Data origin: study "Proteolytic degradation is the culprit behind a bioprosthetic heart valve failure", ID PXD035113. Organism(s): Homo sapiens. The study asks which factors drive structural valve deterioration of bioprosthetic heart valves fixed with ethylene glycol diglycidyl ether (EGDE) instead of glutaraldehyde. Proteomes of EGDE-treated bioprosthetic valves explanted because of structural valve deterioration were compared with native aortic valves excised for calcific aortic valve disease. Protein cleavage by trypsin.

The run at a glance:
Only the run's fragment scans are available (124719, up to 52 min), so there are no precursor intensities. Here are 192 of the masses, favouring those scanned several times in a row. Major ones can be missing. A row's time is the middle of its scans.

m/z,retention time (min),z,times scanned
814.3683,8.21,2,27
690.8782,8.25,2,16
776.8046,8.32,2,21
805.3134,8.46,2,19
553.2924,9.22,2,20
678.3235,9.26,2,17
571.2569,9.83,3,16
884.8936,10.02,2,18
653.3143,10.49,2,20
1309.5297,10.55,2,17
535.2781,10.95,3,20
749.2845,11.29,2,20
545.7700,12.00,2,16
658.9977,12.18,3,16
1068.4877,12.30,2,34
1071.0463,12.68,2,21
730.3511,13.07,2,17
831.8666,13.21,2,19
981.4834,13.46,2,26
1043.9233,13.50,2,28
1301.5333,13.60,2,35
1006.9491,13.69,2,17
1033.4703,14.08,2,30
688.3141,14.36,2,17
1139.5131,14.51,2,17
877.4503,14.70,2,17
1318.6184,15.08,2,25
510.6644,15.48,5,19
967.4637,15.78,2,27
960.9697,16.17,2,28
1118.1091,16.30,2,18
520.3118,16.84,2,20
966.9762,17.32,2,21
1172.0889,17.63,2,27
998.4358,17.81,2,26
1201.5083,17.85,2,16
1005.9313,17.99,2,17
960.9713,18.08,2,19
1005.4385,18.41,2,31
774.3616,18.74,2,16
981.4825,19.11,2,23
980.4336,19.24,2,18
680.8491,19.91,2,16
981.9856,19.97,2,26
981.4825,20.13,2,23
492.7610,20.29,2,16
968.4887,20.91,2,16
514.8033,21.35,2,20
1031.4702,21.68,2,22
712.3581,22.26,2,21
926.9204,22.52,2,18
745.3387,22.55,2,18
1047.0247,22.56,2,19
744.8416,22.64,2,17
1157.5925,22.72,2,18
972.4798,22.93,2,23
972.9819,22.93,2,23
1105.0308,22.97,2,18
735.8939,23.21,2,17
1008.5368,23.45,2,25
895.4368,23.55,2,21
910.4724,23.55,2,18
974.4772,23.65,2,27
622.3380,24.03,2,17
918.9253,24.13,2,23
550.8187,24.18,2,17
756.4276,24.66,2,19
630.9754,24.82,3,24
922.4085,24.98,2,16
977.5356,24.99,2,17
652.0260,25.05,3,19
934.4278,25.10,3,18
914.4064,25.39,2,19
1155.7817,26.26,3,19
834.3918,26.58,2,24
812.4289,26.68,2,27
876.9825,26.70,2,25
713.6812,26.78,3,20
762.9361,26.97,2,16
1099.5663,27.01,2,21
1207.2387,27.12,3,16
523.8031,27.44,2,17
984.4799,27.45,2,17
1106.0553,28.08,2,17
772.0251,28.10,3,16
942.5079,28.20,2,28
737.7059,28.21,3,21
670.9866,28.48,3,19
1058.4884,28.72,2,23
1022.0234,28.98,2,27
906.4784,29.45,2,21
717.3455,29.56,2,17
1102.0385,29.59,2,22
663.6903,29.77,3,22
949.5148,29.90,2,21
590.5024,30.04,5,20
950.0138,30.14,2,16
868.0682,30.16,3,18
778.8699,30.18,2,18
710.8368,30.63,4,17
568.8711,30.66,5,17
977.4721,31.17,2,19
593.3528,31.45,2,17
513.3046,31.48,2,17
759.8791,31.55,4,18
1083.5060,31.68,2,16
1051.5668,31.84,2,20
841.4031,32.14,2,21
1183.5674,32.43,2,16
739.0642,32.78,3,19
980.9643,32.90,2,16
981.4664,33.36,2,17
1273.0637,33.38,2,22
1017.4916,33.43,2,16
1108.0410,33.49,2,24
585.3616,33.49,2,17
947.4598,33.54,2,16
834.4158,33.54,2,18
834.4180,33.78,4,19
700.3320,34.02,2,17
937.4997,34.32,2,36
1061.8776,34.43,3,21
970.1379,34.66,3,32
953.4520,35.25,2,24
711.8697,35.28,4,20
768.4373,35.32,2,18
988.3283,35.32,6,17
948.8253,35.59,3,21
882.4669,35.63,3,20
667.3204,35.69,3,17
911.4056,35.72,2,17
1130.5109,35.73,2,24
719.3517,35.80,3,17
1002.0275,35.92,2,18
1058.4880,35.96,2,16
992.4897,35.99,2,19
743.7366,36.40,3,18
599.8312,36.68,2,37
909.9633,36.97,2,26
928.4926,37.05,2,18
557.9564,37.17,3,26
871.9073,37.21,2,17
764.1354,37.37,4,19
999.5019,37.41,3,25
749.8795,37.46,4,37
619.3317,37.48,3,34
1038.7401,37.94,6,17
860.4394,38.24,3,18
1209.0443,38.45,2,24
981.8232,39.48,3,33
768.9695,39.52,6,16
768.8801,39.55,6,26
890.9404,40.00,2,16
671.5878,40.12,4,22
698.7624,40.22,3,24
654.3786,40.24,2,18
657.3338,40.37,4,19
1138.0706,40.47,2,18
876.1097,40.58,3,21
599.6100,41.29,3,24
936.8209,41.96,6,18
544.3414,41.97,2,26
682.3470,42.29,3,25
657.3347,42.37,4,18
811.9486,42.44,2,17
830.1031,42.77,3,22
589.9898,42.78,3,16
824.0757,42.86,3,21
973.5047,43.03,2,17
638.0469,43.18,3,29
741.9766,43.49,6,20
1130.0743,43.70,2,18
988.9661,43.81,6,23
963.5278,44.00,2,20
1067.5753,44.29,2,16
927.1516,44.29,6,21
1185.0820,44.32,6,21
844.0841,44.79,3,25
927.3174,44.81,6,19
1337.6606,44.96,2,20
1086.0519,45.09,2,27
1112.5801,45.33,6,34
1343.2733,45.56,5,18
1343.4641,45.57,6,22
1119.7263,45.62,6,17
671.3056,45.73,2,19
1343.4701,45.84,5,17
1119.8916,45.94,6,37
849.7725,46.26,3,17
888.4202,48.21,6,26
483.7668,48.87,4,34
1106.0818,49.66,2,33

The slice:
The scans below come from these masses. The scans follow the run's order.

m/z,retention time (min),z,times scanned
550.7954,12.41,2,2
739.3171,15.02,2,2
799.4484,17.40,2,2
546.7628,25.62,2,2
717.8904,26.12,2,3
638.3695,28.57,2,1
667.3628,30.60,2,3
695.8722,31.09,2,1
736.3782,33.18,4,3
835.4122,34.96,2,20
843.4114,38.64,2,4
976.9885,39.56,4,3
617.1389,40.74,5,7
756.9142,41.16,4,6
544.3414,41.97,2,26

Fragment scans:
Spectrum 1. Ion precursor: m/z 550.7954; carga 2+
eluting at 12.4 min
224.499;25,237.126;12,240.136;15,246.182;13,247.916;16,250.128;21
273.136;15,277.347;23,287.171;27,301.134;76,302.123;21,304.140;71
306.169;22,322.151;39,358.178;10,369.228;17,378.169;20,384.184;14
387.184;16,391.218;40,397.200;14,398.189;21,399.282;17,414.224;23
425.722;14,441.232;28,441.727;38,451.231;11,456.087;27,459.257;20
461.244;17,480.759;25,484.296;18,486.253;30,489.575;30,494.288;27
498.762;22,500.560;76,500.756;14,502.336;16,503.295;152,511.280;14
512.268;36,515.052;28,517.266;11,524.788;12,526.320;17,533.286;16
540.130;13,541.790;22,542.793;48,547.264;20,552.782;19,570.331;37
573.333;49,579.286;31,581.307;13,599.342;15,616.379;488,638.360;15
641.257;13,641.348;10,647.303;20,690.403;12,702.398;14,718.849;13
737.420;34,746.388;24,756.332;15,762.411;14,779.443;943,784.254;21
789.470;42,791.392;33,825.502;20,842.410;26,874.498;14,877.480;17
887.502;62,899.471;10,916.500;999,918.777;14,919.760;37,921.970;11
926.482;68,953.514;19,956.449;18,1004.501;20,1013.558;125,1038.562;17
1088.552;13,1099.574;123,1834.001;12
Assignments:
  304.140 b3-H2O
  322.151 b3
  498.762 y8-NH3++
  503.295 y4
  541.790 prec-H2O++
  616.379 y5
  762.411 y6-NH3
  779.443 y6
  899.471 y7-NH3
  916.500 y7
  926.482 b8
  1013.558 y8
First choice: SPHYILNTR
Confidence: 0.99

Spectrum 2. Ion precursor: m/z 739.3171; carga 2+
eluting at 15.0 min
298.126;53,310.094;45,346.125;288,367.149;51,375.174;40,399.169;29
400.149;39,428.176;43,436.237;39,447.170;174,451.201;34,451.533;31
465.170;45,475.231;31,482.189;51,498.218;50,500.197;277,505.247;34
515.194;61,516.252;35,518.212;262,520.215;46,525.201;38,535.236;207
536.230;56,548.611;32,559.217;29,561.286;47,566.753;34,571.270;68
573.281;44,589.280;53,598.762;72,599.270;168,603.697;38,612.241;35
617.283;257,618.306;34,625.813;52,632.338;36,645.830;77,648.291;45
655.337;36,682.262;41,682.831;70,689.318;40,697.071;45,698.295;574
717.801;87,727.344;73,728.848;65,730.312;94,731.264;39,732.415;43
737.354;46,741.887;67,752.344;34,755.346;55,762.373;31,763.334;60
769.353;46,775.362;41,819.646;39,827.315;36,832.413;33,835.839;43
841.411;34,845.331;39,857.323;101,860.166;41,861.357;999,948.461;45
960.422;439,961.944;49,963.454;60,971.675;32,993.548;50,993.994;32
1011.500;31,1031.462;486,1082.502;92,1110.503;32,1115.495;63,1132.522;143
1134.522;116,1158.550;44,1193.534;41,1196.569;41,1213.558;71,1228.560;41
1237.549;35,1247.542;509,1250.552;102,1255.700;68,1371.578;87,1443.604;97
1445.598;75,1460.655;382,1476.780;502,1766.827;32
Assignments: nothing assigned
First choice: no reliable match

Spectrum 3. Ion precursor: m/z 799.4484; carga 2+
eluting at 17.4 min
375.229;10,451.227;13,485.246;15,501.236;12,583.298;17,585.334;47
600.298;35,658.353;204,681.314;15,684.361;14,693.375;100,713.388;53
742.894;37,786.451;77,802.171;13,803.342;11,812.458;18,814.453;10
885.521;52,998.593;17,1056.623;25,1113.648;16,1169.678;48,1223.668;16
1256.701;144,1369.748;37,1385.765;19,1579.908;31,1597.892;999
Assignments: nothing assigned
First choice: not identified

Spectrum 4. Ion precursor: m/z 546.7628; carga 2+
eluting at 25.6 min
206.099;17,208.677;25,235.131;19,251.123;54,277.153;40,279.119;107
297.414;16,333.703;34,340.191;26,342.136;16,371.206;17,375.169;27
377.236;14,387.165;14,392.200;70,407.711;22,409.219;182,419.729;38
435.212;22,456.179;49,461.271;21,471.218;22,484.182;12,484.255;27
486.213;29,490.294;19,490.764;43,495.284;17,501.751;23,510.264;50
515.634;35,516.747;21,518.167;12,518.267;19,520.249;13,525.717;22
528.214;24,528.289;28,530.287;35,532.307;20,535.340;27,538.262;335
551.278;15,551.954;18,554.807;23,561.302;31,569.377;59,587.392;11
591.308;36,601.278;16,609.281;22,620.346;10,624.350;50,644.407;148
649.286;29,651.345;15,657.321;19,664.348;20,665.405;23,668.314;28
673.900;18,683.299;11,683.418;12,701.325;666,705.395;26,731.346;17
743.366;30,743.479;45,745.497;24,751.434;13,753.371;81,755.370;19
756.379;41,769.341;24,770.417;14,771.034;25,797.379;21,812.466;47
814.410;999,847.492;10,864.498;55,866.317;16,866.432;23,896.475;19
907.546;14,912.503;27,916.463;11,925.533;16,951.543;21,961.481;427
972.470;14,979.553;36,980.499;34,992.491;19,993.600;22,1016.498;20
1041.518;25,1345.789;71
Assignments:
  251.123 a2
  277.153 internal LY
  279.119 b2
  392.200 b3
  407.711 y6++
  409.219 y3
  456.179 internal YEY
  520.249 y4-H2O
  538.262 y4
  701.325 y5
  797.379 y6-NH3
  814.410 y6
  961.481 y7
First choice: MFLYEYAR
Confidence: 0.99

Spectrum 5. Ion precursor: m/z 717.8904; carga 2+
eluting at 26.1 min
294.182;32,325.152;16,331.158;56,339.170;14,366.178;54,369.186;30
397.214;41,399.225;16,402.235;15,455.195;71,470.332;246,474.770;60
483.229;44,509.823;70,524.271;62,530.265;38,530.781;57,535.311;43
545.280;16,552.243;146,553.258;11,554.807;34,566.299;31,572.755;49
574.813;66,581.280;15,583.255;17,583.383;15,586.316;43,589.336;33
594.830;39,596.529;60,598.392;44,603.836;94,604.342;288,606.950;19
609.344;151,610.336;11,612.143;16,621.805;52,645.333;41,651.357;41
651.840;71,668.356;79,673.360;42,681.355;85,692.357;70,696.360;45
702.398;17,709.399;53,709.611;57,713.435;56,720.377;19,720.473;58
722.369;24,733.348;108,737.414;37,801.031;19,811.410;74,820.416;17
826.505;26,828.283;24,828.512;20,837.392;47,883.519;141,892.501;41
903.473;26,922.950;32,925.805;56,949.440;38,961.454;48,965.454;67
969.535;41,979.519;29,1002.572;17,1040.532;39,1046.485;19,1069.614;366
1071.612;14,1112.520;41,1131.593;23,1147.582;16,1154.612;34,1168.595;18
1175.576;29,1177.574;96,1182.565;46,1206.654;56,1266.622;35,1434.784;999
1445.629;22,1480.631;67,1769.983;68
Assignments:
  366.178 b3
  470.332 y4
  483.229 b8++
  535.311 y9++
  594.830 y10-H2O++
  598.392 y5
  603.836 y10++
  668.356 y11++
  722.369 b6
  826.505 y7
  837.392 b7
  883.519 y8
  965.454 b8
  1069.614 y9
  1175.576 b10
  1206.654 y10
  1434.784 prec
First choice: VEHWGLDQPLLK
Confidence: 0.99

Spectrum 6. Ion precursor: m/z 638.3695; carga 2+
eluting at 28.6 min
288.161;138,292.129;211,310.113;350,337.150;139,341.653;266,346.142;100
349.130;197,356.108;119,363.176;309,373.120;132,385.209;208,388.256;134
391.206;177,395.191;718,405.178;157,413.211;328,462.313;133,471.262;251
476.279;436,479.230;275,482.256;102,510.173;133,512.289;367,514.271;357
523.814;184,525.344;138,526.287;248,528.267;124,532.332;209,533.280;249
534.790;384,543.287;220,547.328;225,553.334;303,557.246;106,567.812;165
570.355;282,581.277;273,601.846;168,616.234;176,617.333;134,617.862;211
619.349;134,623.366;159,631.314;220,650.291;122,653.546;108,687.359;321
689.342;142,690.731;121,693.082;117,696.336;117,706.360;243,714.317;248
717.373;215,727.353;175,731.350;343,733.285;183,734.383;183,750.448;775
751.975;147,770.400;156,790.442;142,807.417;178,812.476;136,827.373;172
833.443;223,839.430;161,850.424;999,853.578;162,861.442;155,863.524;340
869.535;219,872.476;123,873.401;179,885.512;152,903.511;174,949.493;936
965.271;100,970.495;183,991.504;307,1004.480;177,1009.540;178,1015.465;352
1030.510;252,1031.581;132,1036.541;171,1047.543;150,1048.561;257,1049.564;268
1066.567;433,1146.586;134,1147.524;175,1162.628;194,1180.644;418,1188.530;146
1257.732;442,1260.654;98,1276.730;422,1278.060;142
Assignments:
  570.355 b5-H2O
  687.359 y5
  850.424 y6
  949.493 y7
  1048.561 y8
  1049.564 y8 iso1
First choice: LLVVYPWTQR isolated at M+1
Confidence: 0.45

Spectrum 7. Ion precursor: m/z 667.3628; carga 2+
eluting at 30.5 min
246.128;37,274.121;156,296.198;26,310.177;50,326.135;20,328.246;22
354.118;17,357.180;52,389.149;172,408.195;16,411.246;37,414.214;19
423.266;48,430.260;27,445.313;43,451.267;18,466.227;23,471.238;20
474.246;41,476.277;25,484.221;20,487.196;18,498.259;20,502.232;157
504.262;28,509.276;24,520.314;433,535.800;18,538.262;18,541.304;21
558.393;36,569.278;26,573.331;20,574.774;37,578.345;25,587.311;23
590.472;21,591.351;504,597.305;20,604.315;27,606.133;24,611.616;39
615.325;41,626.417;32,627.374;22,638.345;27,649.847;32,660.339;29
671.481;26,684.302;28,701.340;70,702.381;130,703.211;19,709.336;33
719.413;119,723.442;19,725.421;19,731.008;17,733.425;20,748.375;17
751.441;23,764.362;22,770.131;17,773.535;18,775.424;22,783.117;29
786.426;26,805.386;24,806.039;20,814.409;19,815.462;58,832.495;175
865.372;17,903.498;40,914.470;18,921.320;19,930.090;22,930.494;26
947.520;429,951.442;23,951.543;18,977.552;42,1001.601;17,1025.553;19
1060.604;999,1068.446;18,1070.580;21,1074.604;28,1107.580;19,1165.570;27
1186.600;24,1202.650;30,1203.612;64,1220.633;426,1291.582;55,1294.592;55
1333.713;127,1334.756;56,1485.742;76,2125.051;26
Assignments:
  246.128 a2
  274.121 b2
  310.177 y2
  357.180 internal DLQ
  389.149 internal C[+57.0215]LD
  423.266 y3
  484.221 b4-H2O
  502.232 b4
  520.314 y4
  591.351 y5
  597.305 b5-H2O
  615.325 b5
  702.381 y6-NH3
  719.413 y6
  814.409 b7
  815.462 y7-NH3
  832.495 y7
  930.494 y8-NH3
  947.520 y8
  1060.604 y9
  1203.612 y10-NH3
  1220.633 y10
  1333.713 prec
First choice: IC[+57.0215]LDLQAPLYK
Confidence: 0.99

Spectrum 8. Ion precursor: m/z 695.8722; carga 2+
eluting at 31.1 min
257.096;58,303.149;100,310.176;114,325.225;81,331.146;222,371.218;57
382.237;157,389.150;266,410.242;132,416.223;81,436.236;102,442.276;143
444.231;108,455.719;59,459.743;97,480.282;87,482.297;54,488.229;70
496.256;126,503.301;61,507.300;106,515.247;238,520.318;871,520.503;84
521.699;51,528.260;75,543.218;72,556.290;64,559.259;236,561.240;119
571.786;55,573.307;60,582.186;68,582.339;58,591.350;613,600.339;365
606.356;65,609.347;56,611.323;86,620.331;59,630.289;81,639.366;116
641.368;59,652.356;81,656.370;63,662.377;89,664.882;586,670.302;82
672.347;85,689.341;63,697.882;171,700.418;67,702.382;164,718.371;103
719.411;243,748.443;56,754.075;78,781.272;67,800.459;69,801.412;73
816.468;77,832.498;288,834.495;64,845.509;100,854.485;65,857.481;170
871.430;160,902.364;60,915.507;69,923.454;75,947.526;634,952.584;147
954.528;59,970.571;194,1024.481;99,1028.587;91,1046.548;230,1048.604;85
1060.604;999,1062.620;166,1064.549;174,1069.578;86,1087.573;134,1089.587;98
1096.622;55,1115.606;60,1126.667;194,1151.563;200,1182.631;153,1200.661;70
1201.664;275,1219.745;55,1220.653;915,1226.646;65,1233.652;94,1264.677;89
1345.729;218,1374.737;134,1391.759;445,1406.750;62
Relative to scan 7, this peptide measures about 57.02 Da heavier. Recurring here: that scan's y2, y4, y5, y6, y7, y8, y9 and y10. Moved by the same mass: scan 7's b2 to 331.146, b4 to 559.259, b5 to 672.347, b7 to 871.430.
Assignments:
  303.149 a2
  310.176 y2
  331.146 b2
  389.150 internal C[+57.0215]LD
  410.242 internal LQAP
  444.231 b3
  520.318 y4
  559.259 b4
  591.350 y5
  672.347 b5
  702.382 y6-NH3
  719.411 y6
  832.498 y7
  871.430 b7
  947.526 y8
  1060.604 y9
  1064.549 b9-NH3
  1220.653 y10
  1226.646 b10-H2O
First choice: [+57.0215]-IC[+57.0215]LDLQAPLYK
Confidence: 0.85

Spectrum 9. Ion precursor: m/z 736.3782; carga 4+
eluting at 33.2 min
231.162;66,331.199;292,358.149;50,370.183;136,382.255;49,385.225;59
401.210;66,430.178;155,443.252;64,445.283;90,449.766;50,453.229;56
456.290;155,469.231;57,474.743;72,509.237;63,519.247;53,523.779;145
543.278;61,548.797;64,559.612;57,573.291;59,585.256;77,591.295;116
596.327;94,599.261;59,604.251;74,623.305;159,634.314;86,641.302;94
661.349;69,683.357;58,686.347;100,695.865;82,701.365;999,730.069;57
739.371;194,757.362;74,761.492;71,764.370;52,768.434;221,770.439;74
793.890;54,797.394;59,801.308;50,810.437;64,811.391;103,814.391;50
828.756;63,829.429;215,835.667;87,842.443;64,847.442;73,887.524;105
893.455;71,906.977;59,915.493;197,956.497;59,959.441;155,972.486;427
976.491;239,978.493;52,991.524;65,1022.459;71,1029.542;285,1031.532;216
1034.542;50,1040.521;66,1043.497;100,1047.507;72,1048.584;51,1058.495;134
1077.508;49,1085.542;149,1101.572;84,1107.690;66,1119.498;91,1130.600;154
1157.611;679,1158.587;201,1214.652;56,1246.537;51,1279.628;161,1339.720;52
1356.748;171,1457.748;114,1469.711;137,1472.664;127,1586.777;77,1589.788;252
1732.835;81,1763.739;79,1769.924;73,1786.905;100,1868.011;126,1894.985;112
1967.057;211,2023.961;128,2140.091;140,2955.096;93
Assignments:
  331.199 y3
  430.178 internal PC[+57.0215]TA
  456.290 b4
  683.357 y6-H2O
  701.365 y6
  768.434 b7
  793.890 b15++
  829.429 y7
  893.455 y16++
  915.493 b8
  976.491 y8
  1029.542 b10
  1157.611 b11
  1339.720 y12-NH3
  1356.748 y12
  1586.777 b15
First choice: SVLRPSQFGGQPC[+57.0215]TAPLVAFQPC[+57.0215]IPSK
Confidence: 0.90

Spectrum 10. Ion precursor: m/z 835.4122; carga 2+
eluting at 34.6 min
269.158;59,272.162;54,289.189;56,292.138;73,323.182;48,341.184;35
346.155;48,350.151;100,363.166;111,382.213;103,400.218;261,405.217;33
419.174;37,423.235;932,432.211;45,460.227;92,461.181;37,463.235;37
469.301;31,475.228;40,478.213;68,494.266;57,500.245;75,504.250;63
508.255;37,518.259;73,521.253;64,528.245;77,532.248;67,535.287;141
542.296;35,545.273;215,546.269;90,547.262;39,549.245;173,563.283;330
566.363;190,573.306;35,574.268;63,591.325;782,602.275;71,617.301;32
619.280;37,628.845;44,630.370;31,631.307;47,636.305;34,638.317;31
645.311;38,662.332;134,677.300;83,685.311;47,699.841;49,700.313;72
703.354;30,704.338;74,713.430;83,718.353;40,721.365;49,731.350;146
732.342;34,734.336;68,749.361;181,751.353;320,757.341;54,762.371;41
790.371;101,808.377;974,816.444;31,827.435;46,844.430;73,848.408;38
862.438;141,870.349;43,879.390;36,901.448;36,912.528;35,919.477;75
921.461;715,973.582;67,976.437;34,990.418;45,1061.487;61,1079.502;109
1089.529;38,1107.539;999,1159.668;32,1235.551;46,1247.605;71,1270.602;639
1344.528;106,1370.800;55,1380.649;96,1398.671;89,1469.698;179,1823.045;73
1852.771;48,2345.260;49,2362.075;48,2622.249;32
Assignments:
  269.158 y2
  272.162 b3
  292.138 internal PGH
  350.151 internal YW
  363.166 internal AQY
  382.213 b4-H2O
  400.218 b4
  423.235 y4
  460.227 internal PAPGH
  463.235 internal YWL
  494.266 y5
  535.287 a5
  545.273 b5-H2O
  549.245 internal AQYW
  563.283 b5
  591.325 y6
  699.841 y12++
  721.365 a6
  731.350 b6-H2O
  732.342 b6-NH3
  749.361 b6
  751.353 y7
  808.377 y8
  844.430 b7-H2O
  862.438 b7
  901.448 b8-H2O
  919.477 b8
  921.461 y9
  1061.487 b9-H2O
  1079.502 b9
  1107.539 y10
  1247.605 b11
  1270.602 y11
  1398.671 y12
  1469.698 y13
First choice: SIAQYWLGC[+57.0215]PAPGHL
Confidence: 0.99

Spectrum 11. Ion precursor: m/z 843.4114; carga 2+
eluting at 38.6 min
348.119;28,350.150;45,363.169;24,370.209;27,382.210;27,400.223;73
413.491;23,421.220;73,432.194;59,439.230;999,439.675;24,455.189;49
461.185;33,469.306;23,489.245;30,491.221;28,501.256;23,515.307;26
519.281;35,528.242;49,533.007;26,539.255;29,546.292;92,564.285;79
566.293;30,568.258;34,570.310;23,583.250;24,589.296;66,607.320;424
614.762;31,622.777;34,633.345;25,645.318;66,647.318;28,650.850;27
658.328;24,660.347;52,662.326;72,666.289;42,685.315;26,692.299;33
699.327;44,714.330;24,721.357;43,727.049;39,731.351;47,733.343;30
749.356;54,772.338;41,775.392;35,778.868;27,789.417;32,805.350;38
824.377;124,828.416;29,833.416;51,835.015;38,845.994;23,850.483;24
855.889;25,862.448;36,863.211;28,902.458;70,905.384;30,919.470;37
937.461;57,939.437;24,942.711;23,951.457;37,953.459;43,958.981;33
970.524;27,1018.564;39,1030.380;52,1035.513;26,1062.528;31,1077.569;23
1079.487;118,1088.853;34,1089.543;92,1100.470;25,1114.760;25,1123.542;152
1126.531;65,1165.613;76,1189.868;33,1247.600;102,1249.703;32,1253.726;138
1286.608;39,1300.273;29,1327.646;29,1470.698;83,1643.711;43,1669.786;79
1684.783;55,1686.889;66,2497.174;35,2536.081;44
Against scan 10, this peptide measures about 16.00 Da heavier. Shared peaks include scan 10's b4, b6, b7, b8, b9 and b11. Shifted by that mass: that scan's y4 to 439.230, y6 to 607.320, y8 to 824.377, y9 to 937.461, y10 to 1123.542.
Assignments:
  350.150 internal YW
  363.169 internal AQY
  382.210 b4-H2O
  400.223 b4
  421.220 y4-H2O
  439.230 y4
  607.320 y6
  699.327 y12-NH3++
  731.351 b6-H2O
  749.356 b6
  824.377 y8
  862.448 b7
  902.458 b8-NH3
  919.470 b8
  937.461 y9
  1079.487 b9
  1123.542 y10
  1247.600 b11
  1286.608 y11
First choice: SIAQYWLGC[+57.0215]PAP[+15.9949]GHL
Confidence: 0.70

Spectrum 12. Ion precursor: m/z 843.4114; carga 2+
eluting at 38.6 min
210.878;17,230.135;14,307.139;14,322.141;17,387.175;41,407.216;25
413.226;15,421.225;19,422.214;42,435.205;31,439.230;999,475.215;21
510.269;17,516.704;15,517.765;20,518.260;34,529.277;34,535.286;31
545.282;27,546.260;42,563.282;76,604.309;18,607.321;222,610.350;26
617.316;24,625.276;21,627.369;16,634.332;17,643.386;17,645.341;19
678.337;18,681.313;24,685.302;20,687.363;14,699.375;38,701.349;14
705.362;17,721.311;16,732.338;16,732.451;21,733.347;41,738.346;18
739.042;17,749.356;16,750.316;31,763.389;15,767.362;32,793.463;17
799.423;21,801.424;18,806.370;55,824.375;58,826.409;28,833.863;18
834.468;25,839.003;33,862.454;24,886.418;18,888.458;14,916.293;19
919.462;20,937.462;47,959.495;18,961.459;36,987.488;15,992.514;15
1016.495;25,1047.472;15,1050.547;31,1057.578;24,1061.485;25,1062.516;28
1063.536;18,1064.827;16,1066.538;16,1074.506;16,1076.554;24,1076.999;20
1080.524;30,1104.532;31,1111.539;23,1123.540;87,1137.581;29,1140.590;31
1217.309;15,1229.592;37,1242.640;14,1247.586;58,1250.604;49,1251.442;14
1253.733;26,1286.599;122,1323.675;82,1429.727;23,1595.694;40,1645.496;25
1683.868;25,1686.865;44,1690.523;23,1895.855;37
Against scan 10, the neutral mass is about 16.00 Da heavier. Recurring here: scan 10's b5, b6, b7, b8 and b11. Moved by the same mass: that scan's y4 to 439.230, y5 to 510.269, y6 to 607.321, y7 to 767.362, y8 to 824.375.
Assignments:
  439.230 y4
  510.269 y5
  535.286 a5
  545.282 b5-H2O
  546.260 b5-NH3
  563.282 b5
  607.321 y6
  732.338 b6-NH3
  749.356 b6
  767.362 y7
  824.375 y8
  862.454 b7
  919.462 b8
  937.462 y9
  1061.485 b9-H2O
  1123.540 y10
  1229.592 b11-H2O
  1247.586 b11
  1286.599 y11
First choice: SIAQYWLGC[+57.0215]PAP[+15.9949]GHL
Confidence: 0.70

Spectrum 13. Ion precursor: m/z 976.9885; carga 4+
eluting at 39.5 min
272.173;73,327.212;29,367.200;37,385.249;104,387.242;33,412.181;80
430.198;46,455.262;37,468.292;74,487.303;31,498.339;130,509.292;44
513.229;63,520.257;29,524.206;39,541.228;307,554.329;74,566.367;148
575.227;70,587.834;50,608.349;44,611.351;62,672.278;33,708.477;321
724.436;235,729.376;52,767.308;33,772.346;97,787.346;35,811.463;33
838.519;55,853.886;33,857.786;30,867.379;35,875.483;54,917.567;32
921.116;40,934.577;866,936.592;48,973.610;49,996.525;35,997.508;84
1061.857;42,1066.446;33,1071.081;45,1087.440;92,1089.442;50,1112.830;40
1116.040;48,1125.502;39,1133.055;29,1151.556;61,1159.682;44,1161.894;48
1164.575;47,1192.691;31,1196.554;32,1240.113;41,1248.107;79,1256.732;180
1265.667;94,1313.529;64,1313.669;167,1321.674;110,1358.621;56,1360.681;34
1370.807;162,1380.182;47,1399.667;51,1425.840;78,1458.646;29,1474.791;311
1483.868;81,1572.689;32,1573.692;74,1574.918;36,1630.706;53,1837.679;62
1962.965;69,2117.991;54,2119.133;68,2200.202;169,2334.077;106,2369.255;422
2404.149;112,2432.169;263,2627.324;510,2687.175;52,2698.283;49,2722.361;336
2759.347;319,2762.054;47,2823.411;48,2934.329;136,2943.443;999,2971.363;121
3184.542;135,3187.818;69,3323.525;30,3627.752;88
Assignments: nothing assigned
First choice: not identified

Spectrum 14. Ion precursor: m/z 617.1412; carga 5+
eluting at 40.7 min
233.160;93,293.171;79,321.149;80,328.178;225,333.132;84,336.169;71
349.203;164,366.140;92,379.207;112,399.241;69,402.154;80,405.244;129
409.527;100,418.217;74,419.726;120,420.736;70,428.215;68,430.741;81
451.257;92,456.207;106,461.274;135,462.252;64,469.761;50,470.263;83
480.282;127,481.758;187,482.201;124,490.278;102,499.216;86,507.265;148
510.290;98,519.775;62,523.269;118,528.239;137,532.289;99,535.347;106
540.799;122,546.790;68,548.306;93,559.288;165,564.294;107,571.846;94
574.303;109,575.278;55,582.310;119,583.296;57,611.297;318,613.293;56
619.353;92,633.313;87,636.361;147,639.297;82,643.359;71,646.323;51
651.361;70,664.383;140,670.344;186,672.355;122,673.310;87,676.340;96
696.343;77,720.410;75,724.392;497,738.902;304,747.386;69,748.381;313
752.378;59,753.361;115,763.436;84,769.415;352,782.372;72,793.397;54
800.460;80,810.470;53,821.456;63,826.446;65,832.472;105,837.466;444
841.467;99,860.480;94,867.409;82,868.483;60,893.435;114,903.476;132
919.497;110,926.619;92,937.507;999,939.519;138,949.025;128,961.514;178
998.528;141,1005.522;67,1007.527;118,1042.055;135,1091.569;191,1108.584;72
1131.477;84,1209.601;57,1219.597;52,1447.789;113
Assignments:
  379.207 internal AH[+57.0215]L
  420.736 y8++
  462.252 y4
  510.290 b9-H2O++
  519.775 y10++
  611.297 b5
  670.344 y6
  724.392 b6
  769.415 y7
  800.460 b14++
  837.466 b7
  919.497 y9-H2O
  937.507 y9
  949.025 b17++
First choice: LLSHC[+57.0215]LLVTLAAH[+57.0215]LPAEFTPAVHASLDK
Confidence: 0.30

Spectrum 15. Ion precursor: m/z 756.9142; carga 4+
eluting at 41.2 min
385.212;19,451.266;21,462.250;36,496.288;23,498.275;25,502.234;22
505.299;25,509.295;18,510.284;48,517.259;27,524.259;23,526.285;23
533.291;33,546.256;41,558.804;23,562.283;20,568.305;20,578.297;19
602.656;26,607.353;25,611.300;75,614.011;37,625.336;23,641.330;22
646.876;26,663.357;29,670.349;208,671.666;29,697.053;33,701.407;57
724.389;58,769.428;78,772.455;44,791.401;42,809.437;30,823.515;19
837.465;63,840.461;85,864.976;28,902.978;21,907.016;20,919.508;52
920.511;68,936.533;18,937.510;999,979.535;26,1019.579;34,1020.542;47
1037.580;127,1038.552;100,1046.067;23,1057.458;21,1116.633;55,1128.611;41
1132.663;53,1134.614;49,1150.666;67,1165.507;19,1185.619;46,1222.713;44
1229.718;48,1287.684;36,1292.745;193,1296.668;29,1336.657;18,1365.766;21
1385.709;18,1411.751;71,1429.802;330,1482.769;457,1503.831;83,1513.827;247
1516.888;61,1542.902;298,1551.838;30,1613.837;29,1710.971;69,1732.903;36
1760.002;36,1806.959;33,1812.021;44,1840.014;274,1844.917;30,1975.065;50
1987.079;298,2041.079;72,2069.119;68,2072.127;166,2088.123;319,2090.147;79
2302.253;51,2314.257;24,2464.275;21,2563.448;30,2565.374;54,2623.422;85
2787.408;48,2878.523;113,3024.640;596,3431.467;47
Assignments:
  385.212 y7++
  451.266 b4
  462.250 y4
  510.284 b9-H2O++
  533.291 y5
  546.256 internal PAEFT
  578.297 y16+++
  611.300 b5
  614.011 b17+++
  646.876 b12++
  663.357 y19+++
  670.349 y6
  697.053 y20+++
  724.389 b6
  769.428 y7
  837.465 b7
  840.461 y8
  919.508 y9-H2O
  920.511 b17++
  936.533 b8
  937.510 y9
  1019.579 b9-H2O
  1020.542 y10-H2O
  1037.580 b9
  1038.552 y10
  1128.611 b21++
  1132.663 b10-H2O
  1150.666 b10
  1185.619 y11
  1287.684 y24++
  1292.745 b12
  1296.668 y12-H2O
  1385.709 y13
  1429.802 b13
  1482.769 y14
  1542.902 b14
  1710.971 b16
  1732.903 y16
  1812.021 a17
  1840.014 b17
  1987.079 b18
  2088.123 b19
  2878.523 b27
  3024.640 prec
First choice: LLSHC[+57.0215]LLVTLAAHLPAEFTPAVHASLDK
Confidence: 0.99

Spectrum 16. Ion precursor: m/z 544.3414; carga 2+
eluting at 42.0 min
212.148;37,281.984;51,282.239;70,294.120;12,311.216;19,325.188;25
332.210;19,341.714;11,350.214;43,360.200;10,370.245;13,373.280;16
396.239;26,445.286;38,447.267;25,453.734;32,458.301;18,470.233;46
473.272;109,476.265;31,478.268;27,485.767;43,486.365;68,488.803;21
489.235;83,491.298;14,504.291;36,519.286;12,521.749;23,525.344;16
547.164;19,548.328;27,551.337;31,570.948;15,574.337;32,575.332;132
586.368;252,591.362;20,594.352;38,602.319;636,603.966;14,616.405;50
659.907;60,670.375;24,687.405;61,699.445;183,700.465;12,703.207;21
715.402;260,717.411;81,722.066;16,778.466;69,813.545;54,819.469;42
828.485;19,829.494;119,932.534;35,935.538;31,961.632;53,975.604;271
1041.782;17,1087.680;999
Assignments: nothing assigned
First choice: no reliable match

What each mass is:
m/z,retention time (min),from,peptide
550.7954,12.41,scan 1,SPHYILNTR
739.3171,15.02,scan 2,unknown
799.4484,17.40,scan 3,unknown
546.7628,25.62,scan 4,MFLYEYAR
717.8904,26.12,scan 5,VEHWGLDQPLLK
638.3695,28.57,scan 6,LLVVYPWTQR isolated at M+1 (only a guess)
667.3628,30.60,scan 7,IC[+57.0215]LDLQAPLYK
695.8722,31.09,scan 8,[+57.0215]-IC[+57.0215]LDLQAPLYK
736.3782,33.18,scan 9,SVLRPSQFGGQPC[+57.0215]TAPLVAFQPC[+57.0215]IPSK
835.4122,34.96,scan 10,SIAQYWLGC[+57.0215]PAPGHL
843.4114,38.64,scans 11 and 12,SIAQYWLGC[+57.0215]PAP[+15.9949]GHL (uncertain)
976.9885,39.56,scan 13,unknown
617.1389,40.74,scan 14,LLSHC[+57.0215]LLVTLAAH[+57.0215]LPAEFTPAVHASLDK (only a guess)
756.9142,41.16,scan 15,LLSHC[+57.0215]LLVTLAAHLPAEFTPAVHASLDK
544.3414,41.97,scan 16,unknown